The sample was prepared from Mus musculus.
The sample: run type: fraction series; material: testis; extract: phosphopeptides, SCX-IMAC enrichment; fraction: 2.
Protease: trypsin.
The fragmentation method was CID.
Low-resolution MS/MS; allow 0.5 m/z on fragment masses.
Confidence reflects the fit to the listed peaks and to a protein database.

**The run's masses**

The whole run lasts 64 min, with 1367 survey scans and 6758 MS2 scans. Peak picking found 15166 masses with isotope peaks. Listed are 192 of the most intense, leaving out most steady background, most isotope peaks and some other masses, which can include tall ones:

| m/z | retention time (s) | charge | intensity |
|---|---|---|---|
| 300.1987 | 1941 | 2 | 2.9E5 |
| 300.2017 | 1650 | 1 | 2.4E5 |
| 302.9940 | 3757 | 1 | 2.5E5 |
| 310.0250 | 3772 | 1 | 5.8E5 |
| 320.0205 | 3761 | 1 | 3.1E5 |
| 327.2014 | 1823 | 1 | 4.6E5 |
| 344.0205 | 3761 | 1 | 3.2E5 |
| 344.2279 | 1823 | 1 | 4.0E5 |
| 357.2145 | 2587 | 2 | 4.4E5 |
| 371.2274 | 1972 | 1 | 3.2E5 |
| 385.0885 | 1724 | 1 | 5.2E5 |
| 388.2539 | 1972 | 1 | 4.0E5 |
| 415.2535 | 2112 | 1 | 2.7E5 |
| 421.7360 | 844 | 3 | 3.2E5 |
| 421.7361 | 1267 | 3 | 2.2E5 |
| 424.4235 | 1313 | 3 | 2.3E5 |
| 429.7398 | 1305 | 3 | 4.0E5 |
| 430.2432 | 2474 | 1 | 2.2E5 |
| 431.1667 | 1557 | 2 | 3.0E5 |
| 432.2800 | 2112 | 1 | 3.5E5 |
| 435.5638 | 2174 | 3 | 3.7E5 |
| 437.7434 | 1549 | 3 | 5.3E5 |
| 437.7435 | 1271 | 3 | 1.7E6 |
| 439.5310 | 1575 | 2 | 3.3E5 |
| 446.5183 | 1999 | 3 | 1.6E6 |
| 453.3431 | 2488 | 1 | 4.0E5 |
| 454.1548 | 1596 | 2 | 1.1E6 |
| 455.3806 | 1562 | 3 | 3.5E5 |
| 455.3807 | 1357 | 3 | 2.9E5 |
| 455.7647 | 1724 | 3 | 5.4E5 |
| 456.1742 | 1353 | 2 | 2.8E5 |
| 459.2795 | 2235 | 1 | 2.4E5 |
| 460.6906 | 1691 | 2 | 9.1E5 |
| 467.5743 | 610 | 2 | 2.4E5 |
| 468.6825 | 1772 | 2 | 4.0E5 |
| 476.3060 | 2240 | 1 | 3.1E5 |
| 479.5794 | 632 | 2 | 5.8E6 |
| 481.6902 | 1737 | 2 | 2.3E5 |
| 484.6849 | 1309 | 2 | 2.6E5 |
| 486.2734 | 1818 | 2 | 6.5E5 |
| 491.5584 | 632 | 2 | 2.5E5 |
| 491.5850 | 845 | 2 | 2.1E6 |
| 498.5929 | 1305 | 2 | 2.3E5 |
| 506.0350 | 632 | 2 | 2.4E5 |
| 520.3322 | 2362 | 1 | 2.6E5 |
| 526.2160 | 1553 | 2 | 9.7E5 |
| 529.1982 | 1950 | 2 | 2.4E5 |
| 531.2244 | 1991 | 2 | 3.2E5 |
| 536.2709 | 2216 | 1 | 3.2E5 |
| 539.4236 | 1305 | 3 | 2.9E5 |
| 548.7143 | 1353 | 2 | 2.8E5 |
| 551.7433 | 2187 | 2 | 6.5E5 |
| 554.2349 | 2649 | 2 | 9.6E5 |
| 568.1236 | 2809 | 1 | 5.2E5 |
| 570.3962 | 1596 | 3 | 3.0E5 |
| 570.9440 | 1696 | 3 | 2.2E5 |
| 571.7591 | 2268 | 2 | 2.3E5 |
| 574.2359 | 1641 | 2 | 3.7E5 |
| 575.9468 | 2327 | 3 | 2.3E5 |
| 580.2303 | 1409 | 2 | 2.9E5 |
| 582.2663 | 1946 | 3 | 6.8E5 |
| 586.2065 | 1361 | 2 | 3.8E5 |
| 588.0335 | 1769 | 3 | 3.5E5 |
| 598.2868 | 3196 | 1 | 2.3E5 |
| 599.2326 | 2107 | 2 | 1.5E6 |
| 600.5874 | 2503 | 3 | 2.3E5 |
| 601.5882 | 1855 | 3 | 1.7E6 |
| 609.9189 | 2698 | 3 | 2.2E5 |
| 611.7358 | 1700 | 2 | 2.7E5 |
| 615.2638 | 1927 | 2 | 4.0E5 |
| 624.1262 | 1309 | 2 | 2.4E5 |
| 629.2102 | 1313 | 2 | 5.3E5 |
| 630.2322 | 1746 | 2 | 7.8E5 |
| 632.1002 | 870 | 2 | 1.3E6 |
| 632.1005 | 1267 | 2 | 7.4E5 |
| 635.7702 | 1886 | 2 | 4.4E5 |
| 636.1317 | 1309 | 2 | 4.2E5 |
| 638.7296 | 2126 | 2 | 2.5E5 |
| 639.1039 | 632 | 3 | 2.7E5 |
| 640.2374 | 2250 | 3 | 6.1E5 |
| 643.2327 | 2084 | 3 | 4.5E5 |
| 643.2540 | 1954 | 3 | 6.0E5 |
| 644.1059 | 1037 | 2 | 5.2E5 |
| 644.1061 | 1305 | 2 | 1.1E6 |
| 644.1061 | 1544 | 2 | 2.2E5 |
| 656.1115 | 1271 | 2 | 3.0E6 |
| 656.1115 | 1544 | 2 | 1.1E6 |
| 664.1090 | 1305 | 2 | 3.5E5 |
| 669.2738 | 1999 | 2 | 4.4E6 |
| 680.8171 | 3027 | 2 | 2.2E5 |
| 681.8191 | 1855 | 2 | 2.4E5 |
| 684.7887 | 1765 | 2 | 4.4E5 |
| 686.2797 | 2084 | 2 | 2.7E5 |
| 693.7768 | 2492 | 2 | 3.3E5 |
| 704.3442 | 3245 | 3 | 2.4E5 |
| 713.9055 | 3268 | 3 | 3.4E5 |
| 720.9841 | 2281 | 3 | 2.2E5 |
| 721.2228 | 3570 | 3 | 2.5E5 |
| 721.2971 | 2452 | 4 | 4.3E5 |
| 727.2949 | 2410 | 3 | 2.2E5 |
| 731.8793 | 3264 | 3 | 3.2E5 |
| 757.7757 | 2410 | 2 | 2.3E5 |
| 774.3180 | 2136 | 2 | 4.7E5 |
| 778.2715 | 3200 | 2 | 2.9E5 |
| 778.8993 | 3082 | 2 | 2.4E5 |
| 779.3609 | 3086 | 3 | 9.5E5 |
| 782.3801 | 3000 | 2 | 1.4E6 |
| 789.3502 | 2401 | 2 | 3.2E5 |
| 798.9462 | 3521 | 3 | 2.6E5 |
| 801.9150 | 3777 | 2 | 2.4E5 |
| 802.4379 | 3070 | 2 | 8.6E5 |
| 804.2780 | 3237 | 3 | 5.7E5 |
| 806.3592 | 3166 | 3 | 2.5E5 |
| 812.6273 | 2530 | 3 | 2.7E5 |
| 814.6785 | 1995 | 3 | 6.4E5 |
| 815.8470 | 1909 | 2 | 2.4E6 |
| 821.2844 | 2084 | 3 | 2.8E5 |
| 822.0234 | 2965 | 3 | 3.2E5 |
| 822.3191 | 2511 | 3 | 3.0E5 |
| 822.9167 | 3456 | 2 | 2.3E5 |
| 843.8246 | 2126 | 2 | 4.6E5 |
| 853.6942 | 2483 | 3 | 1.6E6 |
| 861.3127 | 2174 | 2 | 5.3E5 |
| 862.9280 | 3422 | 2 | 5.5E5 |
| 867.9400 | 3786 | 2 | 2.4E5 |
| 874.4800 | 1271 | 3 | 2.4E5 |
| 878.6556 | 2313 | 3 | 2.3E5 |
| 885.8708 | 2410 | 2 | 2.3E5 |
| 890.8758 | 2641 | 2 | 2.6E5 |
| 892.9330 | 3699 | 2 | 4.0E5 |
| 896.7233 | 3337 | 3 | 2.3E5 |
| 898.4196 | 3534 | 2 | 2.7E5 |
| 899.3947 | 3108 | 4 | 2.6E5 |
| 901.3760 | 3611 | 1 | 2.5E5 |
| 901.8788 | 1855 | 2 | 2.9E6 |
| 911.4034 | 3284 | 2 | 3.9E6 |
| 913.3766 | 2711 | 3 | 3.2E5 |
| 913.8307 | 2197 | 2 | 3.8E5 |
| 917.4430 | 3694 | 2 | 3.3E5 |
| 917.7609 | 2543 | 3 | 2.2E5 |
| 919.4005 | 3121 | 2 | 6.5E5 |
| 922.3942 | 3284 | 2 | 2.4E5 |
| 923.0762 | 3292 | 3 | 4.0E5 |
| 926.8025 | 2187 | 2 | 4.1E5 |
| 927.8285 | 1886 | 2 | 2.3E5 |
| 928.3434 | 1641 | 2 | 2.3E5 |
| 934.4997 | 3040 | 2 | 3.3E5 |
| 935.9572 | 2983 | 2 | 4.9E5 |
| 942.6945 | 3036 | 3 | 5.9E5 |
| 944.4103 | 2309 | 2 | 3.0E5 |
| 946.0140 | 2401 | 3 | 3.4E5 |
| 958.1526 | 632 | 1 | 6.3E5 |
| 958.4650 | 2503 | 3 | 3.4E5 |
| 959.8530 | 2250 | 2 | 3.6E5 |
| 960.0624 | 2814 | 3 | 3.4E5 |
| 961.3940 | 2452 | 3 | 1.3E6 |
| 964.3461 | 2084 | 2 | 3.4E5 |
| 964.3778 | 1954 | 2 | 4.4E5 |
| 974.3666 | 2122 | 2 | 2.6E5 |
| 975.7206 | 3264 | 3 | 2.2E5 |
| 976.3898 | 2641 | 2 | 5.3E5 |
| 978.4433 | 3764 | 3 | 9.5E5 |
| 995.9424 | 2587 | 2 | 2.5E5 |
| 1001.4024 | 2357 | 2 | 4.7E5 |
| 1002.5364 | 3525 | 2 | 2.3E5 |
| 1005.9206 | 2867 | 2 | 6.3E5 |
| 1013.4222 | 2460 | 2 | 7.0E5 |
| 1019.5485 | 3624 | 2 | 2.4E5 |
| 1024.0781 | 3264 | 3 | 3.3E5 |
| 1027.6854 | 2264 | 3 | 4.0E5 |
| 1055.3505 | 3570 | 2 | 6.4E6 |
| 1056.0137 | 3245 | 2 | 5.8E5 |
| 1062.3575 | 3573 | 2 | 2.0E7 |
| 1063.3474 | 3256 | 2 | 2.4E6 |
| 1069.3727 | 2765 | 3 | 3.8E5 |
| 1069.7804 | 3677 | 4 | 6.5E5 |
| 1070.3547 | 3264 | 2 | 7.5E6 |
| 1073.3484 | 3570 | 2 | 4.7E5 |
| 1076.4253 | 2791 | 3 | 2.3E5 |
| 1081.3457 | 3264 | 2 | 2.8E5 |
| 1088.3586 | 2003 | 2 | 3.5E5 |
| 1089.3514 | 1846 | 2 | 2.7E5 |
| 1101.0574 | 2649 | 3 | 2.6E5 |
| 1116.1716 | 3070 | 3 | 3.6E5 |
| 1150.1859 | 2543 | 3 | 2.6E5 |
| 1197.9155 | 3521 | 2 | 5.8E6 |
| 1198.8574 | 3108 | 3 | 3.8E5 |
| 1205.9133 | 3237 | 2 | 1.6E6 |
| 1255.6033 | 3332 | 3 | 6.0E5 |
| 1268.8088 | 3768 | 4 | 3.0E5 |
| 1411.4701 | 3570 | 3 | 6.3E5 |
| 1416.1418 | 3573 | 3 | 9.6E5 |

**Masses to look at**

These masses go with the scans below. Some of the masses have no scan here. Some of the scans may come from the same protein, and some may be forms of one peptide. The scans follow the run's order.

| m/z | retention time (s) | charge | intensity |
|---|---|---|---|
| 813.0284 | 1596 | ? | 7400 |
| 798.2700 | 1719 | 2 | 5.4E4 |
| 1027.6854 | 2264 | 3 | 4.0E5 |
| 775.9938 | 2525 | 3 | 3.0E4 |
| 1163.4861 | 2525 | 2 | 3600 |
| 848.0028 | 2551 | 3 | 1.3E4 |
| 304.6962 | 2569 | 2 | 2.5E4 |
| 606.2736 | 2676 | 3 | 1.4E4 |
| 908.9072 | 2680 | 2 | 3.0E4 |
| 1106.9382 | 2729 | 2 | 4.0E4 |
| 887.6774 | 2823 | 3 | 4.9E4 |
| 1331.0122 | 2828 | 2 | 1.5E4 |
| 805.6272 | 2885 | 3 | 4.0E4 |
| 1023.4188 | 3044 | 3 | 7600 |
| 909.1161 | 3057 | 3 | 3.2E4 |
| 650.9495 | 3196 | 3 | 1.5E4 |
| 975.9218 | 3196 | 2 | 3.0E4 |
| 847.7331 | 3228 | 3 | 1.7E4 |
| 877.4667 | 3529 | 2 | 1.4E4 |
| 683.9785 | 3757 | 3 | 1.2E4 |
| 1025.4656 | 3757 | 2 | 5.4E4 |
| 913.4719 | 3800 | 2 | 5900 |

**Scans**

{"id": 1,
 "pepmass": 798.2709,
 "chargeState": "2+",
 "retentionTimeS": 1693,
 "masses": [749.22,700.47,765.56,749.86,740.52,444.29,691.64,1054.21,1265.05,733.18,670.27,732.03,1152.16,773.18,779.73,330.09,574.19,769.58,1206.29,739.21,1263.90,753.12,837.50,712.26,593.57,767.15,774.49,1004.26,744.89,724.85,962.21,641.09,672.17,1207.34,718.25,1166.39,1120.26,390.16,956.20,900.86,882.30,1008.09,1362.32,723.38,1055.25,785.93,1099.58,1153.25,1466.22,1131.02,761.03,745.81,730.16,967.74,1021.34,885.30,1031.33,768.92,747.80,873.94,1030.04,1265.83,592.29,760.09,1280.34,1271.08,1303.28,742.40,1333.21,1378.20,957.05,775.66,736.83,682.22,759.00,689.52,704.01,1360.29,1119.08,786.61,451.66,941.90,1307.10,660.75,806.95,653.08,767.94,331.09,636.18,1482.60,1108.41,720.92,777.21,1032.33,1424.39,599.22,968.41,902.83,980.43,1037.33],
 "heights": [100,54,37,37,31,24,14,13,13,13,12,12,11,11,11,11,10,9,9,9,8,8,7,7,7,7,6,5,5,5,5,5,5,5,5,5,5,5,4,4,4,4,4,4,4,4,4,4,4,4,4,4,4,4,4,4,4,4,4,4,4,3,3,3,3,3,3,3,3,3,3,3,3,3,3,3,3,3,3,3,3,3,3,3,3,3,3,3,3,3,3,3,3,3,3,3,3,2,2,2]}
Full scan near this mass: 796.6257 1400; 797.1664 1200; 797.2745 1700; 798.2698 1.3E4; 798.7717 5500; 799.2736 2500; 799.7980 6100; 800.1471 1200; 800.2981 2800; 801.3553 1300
Rank 1: GC(+57.02)GDSDS(+79.97)S(+79.97)PEPLSK (85%); else GC(+57.02)GDS(+79.97)DSS(+79.97)PEPLSK (15%)
From: Synaptonemal complex protein 3 (Sycp3, P70281)
Matched peaks under the best match: 444.29 = y4, 670.27 = y6, 1004.26 = y8, 1206.29 = y10, 769.58 = y13++, 390.16 = b4, 759.00 = b7, 1152.16 = b10, 1362.32 = b12, 330.09 = y3-NH3, 739.21 = y7-H3PO4, 1021.34 = y9-H3PO4, 1108.41 = y10-H3PO4, 1303.28 = y11-H2O, 1280.34 = y12-H3PO4, 574.19 = b6-H2O, 1054.21 = b10-H3PO4, 749.22 = parent-H3PO4++, 1055.25 = b10-H3PO4 13C, 1153.25 = b10 13C, 1207.34 = y10 13C

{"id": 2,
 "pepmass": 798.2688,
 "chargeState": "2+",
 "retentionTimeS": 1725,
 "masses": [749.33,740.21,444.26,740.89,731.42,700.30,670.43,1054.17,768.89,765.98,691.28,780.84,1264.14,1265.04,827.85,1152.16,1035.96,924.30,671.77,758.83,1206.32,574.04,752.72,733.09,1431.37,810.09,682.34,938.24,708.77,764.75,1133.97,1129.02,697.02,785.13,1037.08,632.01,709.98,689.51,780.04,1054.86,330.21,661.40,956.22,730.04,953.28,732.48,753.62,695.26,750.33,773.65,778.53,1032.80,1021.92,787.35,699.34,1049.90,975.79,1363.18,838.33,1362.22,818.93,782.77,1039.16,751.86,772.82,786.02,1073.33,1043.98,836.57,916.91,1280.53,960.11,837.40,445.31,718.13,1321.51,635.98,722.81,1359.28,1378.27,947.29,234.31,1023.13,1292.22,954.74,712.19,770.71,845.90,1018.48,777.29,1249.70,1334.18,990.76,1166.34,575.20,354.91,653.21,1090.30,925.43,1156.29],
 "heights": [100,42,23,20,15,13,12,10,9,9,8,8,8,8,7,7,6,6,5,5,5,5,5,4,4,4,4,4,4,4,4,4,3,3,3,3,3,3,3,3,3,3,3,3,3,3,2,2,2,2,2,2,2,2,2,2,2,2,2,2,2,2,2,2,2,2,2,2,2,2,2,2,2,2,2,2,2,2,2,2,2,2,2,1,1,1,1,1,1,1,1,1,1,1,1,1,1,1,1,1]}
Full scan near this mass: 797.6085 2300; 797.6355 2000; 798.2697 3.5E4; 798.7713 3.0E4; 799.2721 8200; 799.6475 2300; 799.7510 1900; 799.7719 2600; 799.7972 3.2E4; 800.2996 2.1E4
The same precursor as scan 1. A modification may sit on another residue here, which would move the fragments between the two sites. The peaks in common include that scan's b10, y4, y6 and y10.
Rank 1: GC(+57.02)GDS(+79.97)DSS(+79.97)PEPLSK (90%)
From: Synaptonemal complex protein 3 (Sycp3, P70281)
Matched peaks: 444.26 = y4, 670.43 = y6, 924.30 = y8, 1206.32 = y10, 1152.16 = b10, 330.21 = y3-NH3, 574.04 = b6-H3PO4, 740.89 = b7-H2O, 1054.17 = b10-H3PO4, 1264.14 = b12-H3PO4, 1431.37 = b13-H2O, 749.33 = parent-H3PO4++, 445.31 = y4 13C, 575.20 = b6-H3PO4 13C, 925.43 = y8 13C, 1265.04 = b12-H3PO4 13C

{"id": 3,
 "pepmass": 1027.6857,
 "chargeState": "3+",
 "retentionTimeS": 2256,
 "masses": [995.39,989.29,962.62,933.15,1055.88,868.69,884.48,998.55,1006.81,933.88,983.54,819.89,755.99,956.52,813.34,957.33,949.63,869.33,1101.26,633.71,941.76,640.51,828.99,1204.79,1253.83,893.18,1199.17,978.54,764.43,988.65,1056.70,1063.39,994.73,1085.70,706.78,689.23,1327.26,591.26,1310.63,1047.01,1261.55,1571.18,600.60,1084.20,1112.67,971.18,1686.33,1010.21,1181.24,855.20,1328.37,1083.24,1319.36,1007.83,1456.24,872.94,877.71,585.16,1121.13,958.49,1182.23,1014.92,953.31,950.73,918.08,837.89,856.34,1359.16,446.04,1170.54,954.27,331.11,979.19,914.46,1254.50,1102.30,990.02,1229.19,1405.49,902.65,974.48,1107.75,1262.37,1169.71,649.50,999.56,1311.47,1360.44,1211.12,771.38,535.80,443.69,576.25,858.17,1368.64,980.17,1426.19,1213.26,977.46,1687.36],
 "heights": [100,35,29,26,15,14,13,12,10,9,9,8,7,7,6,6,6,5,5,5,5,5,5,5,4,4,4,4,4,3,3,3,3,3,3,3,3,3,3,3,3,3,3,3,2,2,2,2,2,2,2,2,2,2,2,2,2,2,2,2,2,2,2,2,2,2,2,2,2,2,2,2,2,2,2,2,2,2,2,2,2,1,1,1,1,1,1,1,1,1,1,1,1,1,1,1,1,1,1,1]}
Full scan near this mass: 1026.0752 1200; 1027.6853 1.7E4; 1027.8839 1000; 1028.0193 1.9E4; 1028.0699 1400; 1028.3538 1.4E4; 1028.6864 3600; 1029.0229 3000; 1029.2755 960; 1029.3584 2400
Rank 1: SGSNDDS(+79.97)DIDIQEDDES(+79.97)DS(+79.97)ELEDRR (80%); else S(+79.97)GSNDDSDIDIQEDDES(+79.97)DS(+79.97)ELEDRR (10%); else SGS(+79.97)NDDSDIDIQEDDES(+79.97)DS(+79.97)ELEDRR (10%)
From: Clusterin-associated protein 1 (Cluap1, Q8R3P7)
Matched peaks under the best match: 813.34 = y12++, 877.71 = y13++, 941.76 = y14++, 998.55 = y15++, 1055.88 = y16++, 1112.67 = y17++, 971.18 = b9, 706.78 = y11-H3PO4++, 764.43 = y12-H3PO4++, 828.99 = y13-H3PO4++, 949.63 = y15-H3PO4++, 989.29 = y15-H2O++, 1006.81 = y16-H3PO4++, 1063.39 = y17-H3PO4++, 1121.13 = y18-H3PO4++, 953.31 = b9-H2O, 933.15 = y14-H2O++ or y14-NH3++, 995.39 = parent-H3PO4+++

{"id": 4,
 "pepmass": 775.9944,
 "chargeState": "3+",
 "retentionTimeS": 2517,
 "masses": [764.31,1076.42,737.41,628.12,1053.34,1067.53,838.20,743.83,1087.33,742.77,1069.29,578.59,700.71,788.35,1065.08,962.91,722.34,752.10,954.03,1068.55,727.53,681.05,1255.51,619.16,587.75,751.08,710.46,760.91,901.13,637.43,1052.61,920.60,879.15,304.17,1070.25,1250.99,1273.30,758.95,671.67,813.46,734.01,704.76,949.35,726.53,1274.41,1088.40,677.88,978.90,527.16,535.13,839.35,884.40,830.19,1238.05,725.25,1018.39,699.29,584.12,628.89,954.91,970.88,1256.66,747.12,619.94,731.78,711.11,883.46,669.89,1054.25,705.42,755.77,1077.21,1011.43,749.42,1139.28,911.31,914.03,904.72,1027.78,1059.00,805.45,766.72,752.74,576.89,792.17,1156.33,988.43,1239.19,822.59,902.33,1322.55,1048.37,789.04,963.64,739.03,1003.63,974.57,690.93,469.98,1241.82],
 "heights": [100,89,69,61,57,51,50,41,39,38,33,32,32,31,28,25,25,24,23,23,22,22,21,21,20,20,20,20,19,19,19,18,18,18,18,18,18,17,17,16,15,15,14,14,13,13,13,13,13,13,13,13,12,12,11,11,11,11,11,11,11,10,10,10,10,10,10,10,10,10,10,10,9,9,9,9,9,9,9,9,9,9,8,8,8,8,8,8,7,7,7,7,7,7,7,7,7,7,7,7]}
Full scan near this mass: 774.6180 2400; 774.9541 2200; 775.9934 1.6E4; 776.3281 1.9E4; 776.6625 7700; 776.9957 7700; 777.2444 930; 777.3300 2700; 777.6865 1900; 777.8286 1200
Rank 1: QPTC(+57.02)TELASVSVSQSS(+79.97)S(+79.97)LER (90%); else QPTC(+57.02)TELASVSVSQS(+79.97)SS(+79.97)LER (5%)
From: Acrosomal protein KIAA1210 (Kiaa1210, E9Q0C6)
Matched peaks under the best match: 304.17 = y2, 584.12 = y4, 751.08 = y5, 838.20 = y6, 1053.34 = y8, 576.89 = y9++, 669.89 = y11++, 805.45 = y14++, 920.60 = y16++, 830.19 = b7, 988.43 = b9, 1087.33 = b10, 587.75 = b11++, 637.43 = b12++, 681.05 = b13++, 788.35 = b15++, 1076.42 = b19++, 469.98 = b4-NH3, 1156.33 = b11-H2O, 578.59 = b11-H2O++, 628.12 = b12-H2O++, 822.59 = b16-H3PO4++, 962.91 = b18-H3PO4++, 1067.53 = b19-H2O++, 743.83 = parent-H3PO4+++, 839.35 = y6 13C, 1054.25 = y8 13C, 1088.40 = b10 13C

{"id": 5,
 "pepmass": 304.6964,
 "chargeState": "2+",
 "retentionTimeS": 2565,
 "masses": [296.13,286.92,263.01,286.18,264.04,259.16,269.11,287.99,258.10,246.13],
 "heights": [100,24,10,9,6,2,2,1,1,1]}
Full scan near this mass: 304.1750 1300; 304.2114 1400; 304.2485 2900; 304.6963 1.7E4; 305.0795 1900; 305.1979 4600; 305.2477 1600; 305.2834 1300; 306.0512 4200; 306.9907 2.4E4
Rank 1: none found

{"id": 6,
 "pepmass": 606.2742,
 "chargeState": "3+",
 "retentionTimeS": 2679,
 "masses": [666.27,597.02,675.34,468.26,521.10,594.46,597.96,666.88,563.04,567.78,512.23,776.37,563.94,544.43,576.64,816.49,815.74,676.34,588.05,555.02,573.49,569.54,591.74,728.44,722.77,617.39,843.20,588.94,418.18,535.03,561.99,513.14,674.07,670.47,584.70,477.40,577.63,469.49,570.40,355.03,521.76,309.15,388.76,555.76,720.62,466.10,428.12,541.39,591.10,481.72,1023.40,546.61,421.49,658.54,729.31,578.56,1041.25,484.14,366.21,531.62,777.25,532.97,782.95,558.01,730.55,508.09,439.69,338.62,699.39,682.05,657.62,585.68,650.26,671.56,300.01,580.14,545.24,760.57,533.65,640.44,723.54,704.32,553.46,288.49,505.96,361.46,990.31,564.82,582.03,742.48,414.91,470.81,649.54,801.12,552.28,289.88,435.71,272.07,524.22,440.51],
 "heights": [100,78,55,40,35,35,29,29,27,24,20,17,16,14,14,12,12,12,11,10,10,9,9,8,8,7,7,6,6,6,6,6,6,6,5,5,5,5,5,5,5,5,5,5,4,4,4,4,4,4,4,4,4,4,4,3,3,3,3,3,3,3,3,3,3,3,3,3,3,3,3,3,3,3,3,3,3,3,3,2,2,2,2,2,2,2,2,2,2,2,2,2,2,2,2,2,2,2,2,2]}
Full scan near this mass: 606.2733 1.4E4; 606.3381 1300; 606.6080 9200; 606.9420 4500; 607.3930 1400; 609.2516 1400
Rank 1: APWIPPNPTS(+79.97)PPAS(+79.97)PK (90%); else APWIPPNPT(+79.97)SPPAS(+79.97)PK (5%)
From: Protein moonraker (Kiaa0753, Q6A000)
Matched peaks under the best match: 843.20 = y7, 521.10 = y9++, 675.34 = y12++, 468.26 = b4, 776.37 = b7, 512.23 = y9-H2O++, 666.27 = y12-H2O++, 777.25 = b7 13C

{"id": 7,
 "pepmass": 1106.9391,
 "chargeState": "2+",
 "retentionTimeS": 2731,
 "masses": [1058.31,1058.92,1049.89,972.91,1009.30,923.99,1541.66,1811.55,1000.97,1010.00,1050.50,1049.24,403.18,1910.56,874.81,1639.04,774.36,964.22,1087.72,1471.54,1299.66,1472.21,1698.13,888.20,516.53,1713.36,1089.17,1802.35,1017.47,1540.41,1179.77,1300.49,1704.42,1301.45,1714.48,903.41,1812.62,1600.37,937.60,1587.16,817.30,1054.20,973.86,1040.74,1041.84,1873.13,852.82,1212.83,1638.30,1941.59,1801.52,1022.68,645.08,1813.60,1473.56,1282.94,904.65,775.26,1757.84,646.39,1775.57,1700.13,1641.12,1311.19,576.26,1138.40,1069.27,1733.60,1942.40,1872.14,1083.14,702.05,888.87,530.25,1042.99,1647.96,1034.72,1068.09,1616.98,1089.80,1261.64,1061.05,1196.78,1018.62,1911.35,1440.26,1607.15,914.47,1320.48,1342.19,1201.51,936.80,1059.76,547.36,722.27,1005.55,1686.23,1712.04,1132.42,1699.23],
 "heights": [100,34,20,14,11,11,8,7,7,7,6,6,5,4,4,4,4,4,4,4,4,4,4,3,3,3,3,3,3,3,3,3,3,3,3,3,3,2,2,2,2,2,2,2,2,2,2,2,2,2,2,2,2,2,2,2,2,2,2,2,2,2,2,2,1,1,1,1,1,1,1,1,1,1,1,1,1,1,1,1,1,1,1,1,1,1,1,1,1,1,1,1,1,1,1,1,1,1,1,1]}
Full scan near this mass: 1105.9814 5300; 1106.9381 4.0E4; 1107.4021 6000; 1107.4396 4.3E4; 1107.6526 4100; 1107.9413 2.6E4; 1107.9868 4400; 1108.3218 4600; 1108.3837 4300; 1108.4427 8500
Rank 1: GLVAAYS(+79.97)GDS(+79.97)DNEEELVER (60%); else GLVAAY(+79.97)SGDS(+79.97)DNEEELVER (35%)
From: RNA-binding protein 5 (Rbm5, Q91YE7)
Matched peaks under the best match: 403.18 = y3, 516.53 = y4, 774.36 = y6, 903.41 = y7, 1017.47 = y8, 1299.66 = y10, 1471.54 = y12, 1201.51 = y10-H3PO4, 1058.31 = parent-H3PO4++, 775.26 = y6 13C, 1018.62 = y8 13C, 1300.49 = y10 13C

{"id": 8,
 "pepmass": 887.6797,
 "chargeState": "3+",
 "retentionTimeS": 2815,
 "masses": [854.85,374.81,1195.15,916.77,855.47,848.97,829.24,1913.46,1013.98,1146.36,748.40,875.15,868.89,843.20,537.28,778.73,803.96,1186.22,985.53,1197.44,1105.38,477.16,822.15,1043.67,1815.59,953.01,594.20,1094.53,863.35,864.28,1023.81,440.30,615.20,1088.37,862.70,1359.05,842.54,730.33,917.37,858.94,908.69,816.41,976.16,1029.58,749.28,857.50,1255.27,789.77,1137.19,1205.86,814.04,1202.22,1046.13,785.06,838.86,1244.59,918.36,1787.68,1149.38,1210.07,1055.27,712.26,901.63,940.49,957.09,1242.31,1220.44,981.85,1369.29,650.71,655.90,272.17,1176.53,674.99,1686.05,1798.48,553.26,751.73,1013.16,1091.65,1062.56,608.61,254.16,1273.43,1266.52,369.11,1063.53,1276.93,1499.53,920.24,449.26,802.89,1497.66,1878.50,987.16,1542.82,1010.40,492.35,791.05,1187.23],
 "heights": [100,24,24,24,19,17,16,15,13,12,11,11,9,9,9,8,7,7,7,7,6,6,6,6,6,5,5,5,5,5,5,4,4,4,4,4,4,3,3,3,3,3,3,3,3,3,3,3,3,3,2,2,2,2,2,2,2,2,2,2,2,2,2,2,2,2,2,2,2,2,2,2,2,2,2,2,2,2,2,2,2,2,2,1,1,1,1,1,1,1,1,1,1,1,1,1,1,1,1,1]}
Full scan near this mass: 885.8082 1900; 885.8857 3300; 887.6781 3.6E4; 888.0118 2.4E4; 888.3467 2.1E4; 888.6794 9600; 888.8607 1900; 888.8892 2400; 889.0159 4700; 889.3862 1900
Rank 1: (-17.03)-QRPSYDVFEDS(+79.97)DDS(+79.97)EPGGPPAPR (99%)
From: Histone-lysine N-methyltransferase 2B (Kmt2b, O08550)
Matched peaks: 440.30 = y4, 537.28 = y5, 594.20 = y6, 748.40 = y8, 374.81 = y8++, 778.73 = y14++, 843.20 = y15++, 916.77 = y16++, 1023.81 = y18++, 1197.44 = y21++, 615.20 = b5, 829.24 = b7, 976.16 = b8, 1913.46 = b15, 1176.53 = y12-H3PO4, 1088.37 = b9-NH3, 985.53 = b17-H3PO4++, 1013.98 = b18-H3PO4++, 1146.36 = b21-H3PO4++, 1195.15 = b22-H3PO4++ or b21++, 854.85 = parent-H3PO4+++, 749.28 = y8 13C

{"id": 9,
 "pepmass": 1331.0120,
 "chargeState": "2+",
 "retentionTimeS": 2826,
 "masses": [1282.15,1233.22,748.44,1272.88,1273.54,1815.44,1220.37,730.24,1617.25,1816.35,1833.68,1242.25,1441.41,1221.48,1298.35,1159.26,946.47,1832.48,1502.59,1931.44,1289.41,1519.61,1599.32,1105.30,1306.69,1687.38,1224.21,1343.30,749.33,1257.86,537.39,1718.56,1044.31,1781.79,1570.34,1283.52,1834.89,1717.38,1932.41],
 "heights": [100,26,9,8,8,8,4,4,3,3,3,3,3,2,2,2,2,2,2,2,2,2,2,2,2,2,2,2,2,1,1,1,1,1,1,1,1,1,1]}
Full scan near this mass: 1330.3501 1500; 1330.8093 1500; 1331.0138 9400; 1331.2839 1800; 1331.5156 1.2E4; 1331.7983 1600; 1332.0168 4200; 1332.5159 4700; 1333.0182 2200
Rank 1: (-17.03)-QRPSYDVFEDS(+79.97)DDS(+79.97)EPGGPPAPR (90%)
From: Histone-lysine N-methyltransferase 2B (Kmt2b, O08550)
Matched peaks: 748.44 = y8, 1044.31 = y10, 1159.26 = y11, 1441.41 = y13, 1832.48 = y16, 1931.44 = y17, 1220.37 = b10, 1502.59 = b12, 1617.25 = b13, 946.47 = y10-H3PO4, 1343.30 = y13-H3PO4, 1833.68 = y17-H3PO4, 1289.41 = b11-H3PO4, 1519.61 = b13-H3PO4, 1282.15 = parent-H3PO4++, 749.33 = y8 13C, 1221.48 = b10 13C, 1932.41 = y17 13C

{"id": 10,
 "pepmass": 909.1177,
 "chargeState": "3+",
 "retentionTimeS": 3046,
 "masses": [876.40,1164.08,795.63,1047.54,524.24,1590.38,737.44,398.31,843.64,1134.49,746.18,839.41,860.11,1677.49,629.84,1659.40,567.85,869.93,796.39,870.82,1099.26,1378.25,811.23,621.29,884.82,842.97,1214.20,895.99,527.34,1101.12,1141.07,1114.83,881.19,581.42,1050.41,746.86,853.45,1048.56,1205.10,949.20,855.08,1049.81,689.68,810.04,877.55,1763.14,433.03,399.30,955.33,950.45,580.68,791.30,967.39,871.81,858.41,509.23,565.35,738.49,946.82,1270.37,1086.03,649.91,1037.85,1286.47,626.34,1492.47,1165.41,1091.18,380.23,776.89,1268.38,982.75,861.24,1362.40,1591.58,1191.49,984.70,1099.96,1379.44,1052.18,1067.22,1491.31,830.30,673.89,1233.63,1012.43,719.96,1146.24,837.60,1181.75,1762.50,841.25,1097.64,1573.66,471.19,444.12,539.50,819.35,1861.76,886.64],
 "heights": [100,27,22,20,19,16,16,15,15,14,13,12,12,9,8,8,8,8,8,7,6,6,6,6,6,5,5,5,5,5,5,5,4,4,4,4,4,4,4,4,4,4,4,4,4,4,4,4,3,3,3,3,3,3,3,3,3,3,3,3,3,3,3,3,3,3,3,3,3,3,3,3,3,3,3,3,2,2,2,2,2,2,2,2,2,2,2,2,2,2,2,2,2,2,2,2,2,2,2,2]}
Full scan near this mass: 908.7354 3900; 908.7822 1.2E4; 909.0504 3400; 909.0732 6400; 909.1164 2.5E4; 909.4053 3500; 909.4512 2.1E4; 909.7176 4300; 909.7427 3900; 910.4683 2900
Rank 1: TPVPAVS(+79.97)PGS(+79.97)PEVLVSPPQVVEPPGK isolated at M+1 (95%)
From: IQ motif containing K (Iqck, D3YYL3)
Matched peaks: 398.31 = y4, 626.34 = y6, 853.45 = y8, 950.45 = y9, 1047.54 = y10, 524.24 = y10++, 1134.49 = y11, 567.85 = y11++, 1233.63 = y12, 673.89 = y13++, 565.35 = b6, 689.68 = b13++, 746.18 = b14++, 1590.38 = b15, 795.63 = b15++, 1677.49 = b16, 839.41 = b16++, 1164.08 = b22++, 811.23 = b8-H2O, 955.33 = b10-H3PO4, 737.44 = b14-H2O++, 876.40 = parent-H3PO4+++, 399.30 = y4 13C, 1048.56 = y10 13C, 1591.58 = b15 13C

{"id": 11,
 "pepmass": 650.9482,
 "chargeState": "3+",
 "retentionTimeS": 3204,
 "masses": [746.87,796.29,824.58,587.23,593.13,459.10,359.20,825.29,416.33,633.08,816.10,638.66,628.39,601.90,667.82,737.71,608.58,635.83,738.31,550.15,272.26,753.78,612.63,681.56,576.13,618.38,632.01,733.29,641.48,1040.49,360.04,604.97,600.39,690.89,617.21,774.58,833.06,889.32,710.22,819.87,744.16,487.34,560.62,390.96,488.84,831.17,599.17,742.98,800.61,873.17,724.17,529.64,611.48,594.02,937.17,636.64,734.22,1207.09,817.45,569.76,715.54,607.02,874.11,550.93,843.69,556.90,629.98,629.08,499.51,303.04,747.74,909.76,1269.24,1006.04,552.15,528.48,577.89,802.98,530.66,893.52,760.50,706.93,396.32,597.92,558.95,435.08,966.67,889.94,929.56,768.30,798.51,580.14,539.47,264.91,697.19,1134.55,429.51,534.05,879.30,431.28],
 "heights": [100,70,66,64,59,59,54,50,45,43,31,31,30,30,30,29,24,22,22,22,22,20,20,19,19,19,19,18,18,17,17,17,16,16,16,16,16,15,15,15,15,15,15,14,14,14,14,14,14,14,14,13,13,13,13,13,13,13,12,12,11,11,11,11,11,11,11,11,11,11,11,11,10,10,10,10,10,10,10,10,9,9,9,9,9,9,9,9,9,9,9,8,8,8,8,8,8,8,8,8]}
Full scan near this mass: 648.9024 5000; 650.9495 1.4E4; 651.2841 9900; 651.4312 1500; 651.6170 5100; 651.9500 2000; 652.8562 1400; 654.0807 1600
Rank 1: (+42.01)-MEGVDC(+57.02)SMALADAAAGSPR (99%)
From: Tubulin-specific chaperone C (Tbcc, Q8VCN9)
Matched peaks: 272.26 = y2, 359.20 = y3, 416.33 = y4, 487.34 = y5, 746.87 = y15++, 796.29 = y16++, 824.58 = y17++, 303.04 = b2, 459.10 = b4, 768.30 = b15++, 431.28 = a4

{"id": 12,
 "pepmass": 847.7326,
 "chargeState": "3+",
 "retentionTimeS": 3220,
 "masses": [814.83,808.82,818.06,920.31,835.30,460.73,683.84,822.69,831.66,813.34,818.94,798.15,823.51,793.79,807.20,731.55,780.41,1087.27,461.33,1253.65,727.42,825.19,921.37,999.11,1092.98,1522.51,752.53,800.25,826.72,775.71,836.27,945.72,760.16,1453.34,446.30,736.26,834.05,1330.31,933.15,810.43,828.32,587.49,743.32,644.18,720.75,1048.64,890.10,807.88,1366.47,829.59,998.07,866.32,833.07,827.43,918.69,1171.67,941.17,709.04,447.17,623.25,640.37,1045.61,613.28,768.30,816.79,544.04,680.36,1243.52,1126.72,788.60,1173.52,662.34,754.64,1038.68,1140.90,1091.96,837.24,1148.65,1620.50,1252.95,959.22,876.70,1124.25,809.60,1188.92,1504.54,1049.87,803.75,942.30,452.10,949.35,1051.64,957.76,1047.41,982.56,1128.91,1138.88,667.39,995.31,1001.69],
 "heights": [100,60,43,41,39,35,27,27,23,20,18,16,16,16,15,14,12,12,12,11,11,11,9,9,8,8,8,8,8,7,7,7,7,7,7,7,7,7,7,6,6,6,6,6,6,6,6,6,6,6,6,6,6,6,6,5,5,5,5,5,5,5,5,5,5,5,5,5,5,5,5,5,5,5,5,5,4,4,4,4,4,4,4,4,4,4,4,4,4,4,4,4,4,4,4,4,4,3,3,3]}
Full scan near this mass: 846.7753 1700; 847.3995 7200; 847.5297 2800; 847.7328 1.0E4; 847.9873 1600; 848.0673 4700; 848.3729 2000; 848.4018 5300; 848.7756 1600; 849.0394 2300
Rank 1: TPSPLALEDTVELSS(+79.97)PPLS(+79.97)PTTK isolated at M+1 (90%)
From: Lymphocyte-specific protein 1 (Lsp1, P19973)
Matched peaks: 446.30 = y4, 613.28 = y5, 920.31 = y8, 460.73 = y8++, 1087.27 = y9, 808.82 = y14++, 866.32 = y15++, 680.36 = b7, 1253.65 = b12, 683.84 = b13++, 727.42 = b14++, 662.34 = b7-H2O, 999.11 = b19-H3PO4++, 1148.65 = b22-H3PO4++, 800.25 = y14-H2O++ or y14-NH3++, 814.83 = parent-H3PO4+++, 921.37 = y8 13C

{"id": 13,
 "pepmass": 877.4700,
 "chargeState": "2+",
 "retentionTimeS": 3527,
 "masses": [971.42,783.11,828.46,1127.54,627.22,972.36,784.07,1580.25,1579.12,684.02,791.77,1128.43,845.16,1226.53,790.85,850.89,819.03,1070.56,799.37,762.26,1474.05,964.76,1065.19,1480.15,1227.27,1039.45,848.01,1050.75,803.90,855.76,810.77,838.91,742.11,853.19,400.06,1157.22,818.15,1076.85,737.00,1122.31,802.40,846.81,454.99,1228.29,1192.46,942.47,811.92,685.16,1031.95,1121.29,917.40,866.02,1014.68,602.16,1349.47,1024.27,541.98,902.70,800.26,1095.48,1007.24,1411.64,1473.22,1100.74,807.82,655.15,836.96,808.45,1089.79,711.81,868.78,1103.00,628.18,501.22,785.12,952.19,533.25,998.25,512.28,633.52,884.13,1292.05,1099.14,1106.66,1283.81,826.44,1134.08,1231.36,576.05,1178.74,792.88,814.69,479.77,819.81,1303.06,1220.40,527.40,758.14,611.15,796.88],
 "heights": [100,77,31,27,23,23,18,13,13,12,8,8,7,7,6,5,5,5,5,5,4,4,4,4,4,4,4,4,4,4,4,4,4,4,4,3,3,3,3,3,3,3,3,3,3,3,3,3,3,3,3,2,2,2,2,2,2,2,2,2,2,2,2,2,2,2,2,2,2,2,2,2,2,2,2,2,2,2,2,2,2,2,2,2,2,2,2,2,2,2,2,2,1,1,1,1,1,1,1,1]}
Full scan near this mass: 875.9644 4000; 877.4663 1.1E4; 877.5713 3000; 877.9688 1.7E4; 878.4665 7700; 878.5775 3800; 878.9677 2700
Rank 1: (+43.01)-EVAGQVGVPLQDLMVR (90%)
From: Aspartyl aminopeptidase (Dnpep, Q9Z2W0)
Matched peaks: 971.42 = y8, 1070.56 = y9, 1127.54 = y10, 1226.53 = y11, 1411.64 = y13, 791.77 = y15++, 400.06 = b4, 627.22 = b6, 684.02 = b7, 783.11 = b8, 1349.47 = b13, 628.18 = b6 13C, 685.16 = b7 13C, 784.07 = b8 13C, 972.36 = y8 13C, 1128.43 = y10 13C

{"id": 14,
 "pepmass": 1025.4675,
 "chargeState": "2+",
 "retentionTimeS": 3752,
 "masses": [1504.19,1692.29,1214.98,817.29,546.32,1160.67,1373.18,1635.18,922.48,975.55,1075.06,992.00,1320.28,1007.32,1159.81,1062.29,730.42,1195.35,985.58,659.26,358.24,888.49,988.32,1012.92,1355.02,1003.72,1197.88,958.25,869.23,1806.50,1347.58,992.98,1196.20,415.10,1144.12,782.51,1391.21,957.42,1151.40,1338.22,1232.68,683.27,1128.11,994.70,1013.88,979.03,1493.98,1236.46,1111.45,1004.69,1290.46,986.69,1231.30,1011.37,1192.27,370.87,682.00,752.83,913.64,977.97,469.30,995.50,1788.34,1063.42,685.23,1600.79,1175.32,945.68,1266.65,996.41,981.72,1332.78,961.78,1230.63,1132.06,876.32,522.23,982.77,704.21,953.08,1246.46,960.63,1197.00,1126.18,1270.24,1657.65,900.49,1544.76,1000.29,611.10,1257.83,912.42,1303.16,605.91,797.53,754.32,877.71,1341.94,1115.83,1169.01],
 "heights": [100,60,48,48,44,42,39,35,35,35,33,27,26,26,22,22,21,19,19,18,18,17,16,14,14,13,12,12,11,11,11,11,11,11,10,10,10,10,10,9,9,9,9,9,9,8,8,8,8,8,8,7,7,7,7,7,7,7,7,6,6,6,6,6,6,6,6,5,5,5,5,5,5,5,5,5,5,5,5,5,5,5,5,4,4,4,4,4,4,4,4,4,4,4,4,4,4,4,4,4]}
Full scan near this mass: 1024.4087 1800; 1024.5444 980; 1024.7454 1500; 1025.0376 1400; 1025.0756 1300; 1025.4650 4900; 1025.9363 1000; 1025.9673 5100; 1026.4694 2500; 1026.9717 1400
Rank 1: (+43.01)-YFDSFGDLSSASAIMGNPK (90%)
From: Hemoglobin subunit beta-2 (Hbb-b2, P02089) (or a close relative)
Matched peaks: 358.24 = y3, 415.10 = y4, 546.32 = y5, 659.26 = y6, 730.42 = y7, 817.29 = y8, 888.49 = y9, 975.55 = y10, 1062.29 = y11, 1290.46 = y13, 1347.58 = y14, 922.48 = y18++, 988.32 = b8, 1075.06 = b9, 1320.28 = b12, 1806.50 = b17, 957.42 = y10-H2O, 782.51 = y16-H2O++, 685.23 = b5-H2O, 1063.42 = y11 13C

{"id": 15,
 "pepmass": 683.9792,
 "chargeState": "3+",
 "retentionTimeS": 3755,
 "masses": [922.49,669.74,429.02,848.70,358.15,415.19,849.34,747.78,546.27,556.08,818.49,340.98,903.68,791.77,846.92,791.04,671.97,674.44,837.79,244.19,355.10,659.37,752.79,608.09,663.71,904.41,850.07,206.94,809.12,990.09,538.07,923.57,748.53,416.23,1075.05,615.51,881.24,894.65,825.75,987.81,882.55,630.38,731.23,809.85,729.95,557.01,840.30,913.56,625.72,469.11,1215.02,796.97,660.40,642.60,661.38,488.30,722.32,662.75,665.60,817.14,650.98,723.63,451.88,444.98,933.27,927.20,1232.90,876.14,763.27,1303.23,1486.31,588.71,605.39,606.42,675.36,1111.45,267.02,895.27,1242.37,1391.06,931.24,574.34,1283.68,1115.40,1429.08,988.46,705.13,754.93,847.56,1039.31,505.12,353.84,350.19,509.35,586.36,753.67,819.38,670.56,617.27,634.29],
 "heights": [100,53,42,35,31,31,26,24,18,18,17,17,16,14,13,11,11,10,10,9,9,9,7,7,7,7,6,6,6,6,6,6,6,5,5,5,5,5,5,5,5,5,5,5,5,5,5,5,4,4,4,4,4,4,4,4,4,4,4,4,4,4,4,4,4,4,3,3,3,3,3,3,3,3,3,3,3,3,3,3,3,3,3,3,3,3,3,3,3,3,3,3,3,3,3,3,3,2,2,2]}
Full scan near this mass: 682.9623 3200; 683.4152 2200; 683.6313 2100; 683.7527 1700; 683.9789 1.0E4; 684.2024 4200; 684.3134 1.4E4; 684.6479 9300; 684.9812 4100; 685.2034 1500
Same neutral mass as scan 14, in a different charge state and at about the same time. Recurring here: scan 14's b8, y3, y4, y5, y6 and y18++.
Rank 1: (+43.01)-YFDSFGDLSSASAIMGNPK (85%); else none of these (15%)
From: Hemoglobin subunit beta-2 (Hbb-b2, P02089) (or a close relative)
Matched peaks: 244.19 = y2, 358.15 = y3, 415.19 = y4, 546.27 = y5, 659.37 = y6, 488.30 = y10++, 674.44 = y14++, 747.78 = y15++, 791.77 = y16++, 848.70 = y17++, 922.49 = y18++, 469.11 = b3, 556.08 = b4, 988.46 = b8, 617.27 = b11++, 752.79 = b14++, 818.49 = b15++, 846.92 = b16++, 903.68 = b17++, 837.79 = b16-H2O++, 416.23 = y4 13C, 557.01 = b4 13C, 660.40 = y6 13C

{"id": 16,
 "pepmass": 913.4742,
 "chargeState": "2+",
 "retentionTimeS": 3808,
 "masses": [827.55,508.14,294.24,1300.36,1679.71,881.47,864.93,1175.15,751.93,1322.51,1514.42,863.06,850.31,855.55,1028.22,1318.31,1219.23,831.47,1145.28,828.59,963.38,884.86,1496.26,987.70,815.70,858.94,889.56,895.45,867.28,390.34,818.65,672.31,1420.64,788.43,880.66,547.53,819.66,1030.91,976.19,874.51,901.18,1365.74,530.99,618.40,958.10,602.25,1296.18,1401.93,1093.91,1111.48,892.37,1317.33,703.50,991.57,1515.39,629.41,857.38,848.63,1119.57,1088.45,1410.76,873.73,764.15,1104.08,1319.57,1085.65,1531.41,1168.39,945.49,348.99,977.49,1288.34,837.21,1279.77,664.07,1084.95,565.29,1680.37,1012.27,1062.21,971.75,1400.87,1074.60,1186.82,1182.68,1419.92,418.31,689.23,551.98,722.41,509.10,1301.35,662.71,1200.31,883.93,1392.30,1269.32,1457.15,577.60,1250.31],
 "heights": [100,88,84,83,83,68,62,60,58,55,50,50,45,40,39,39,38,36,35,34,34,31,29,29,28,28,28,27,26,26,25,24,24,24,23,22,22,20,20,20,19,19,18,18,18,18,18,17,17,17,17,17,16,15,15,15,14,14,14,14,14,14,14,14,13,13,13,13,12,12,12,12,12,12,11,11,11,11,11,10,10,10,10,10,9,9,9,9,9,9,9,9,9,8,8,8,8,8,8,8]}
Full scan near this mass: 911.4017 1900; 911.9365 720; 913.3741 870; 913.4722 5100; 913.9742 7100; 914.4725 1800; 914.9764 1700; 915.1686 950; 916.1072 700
Rank 1: (+43.01)-ETAC(+57.02)TTGVLQTLTLFK (90%)
From: Aspartyl aminopeptidase (Dnpep, Q9Z2W0)
Matched peaks: 294.24 = y2, 508.14 = y4, 722.41 = y6, 850.31 = y7, 963.38 = y8, 1119.57 = y10, 827.55 = y15++, 764.15 = b7, 863.06 = b8, 976.19 = b9, 1318.31 = b12, 1679.71 = b15, 689.23 = b6-H2O, 1300.36 = b12-H2O, 509.10 = y4 13C, 1301.35 = b12-H2O 13C

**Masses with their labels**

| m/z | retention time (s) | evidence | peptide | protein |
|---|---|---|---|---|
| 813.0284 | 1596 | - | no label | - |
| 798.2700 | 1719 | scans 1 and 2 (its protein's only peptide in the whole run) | GC(+57.02)GDS(+79.97)DSS(+79.97)PEPLSK | Sycp3 (rests on one peptide) |
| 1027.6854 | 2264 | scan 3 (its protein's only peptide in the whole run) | SGSNDDS(+79.97)DIDIQEDDES(+79.97)DS(+79.97)ELEDRR (site uncertain) | Cluap1 (rests on one peptide) |
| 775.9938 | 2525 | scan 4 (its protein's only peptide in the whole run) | QPTC(+57.02)TELASVSVSQSS(+79.97)S(+79.97)LER (site uncertain) | Kiaa1210 (rests on one peptide) |
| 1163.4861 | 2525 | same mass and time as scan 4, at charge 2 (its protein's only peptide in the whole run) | QPTC(+57.02)TELASVSVSQSS(+79.97)S(+79.97)LER (site uncertain) | Kiaa1210 (rests on one peptide) |
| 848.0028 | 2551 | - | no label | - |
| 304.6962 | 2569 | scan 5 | no label | - |
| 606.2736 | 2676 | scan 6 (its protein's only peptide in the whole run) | APWIPPNPTS(+79.97)PPAS(+79.97)PK (site uncertain) | Kiaa0753 (rests on one peptide) |
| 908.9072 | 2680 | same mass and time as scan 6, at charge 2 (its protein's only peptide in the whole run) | APWIPPNPTS(+79.97)PPAS(+79.97)PK (site uncertain) | Kiaa0753 (rests on one peptide) |
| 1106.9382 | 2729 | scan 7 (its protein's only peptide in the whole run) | GLVAAYS(+79.97)GDS(+79.97)DNEEELVER (site uncertain) | Rbm5 (rests on one peptide) |
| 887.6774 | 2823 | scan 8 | (-17.03)-QRPSYDVFEDS(+79.97)DDS(+79.97)EPGGPPAPR | Kmt2b |
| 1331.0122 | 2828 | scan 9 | (-17.03)-QRPSYDVFEDS(+79.97)DDS(+79.97)EPGGPPAPR | Kmt2b |
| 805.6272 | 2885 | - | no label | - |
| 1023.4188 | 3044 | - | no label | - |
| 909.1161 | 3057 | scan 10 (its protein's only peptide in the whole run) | TPVPAVS(+79.97)PGS(+79.97)PEVLVSPPQVVEPPGK isolated at M+1 | Iqck (rests on one peptide) |
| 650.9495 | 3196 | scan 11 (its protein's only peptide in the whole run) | (+42.01)-MEGVDC(+57.02)SMALADAAAGSPR | Tbcc (rests on one peptide) |
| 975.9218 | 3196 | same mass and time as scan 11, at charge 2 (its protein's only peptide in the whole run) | (+42.01)-MEGVDC(+57.02)SMALADAAAGSPR | Tbcc (rests on one peptide) |
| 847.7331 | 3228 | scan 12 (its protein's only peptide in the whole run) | TPSPLALEDTVELSS(+79.97)PPLS(+79.97)PTTK isolated at M+1 | Lsp1 (rests on one peptide) |
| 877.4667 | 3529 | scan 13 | (+43.01)-EVAGQVGVPLQDLMVR | Dnpep |
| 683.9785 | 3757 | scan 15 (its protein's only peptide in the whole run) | (+43.01)-YFDSFGDLSSASAIMGNPK | Hbb-b2 (or a close relative) (rests on one peptide) |
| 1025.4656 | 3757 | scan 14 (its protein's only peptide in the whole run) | (+43.01)-YFDSFGDLSSASAIMGNPK | Hbb-b2 (or a close relative) (rests on one peptide) |
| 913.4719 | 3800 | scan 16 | (+43.01)-ETAC(+57.02)TTGVLQTLTLFK | Dnpep |

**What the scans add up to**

- Scans 13 and 16: 2 peptides of Aspartyl aminopeptidase (Dnpep, Q9Z2W0). These scans cover residues 391-406 and 442-457 of its 473 residues.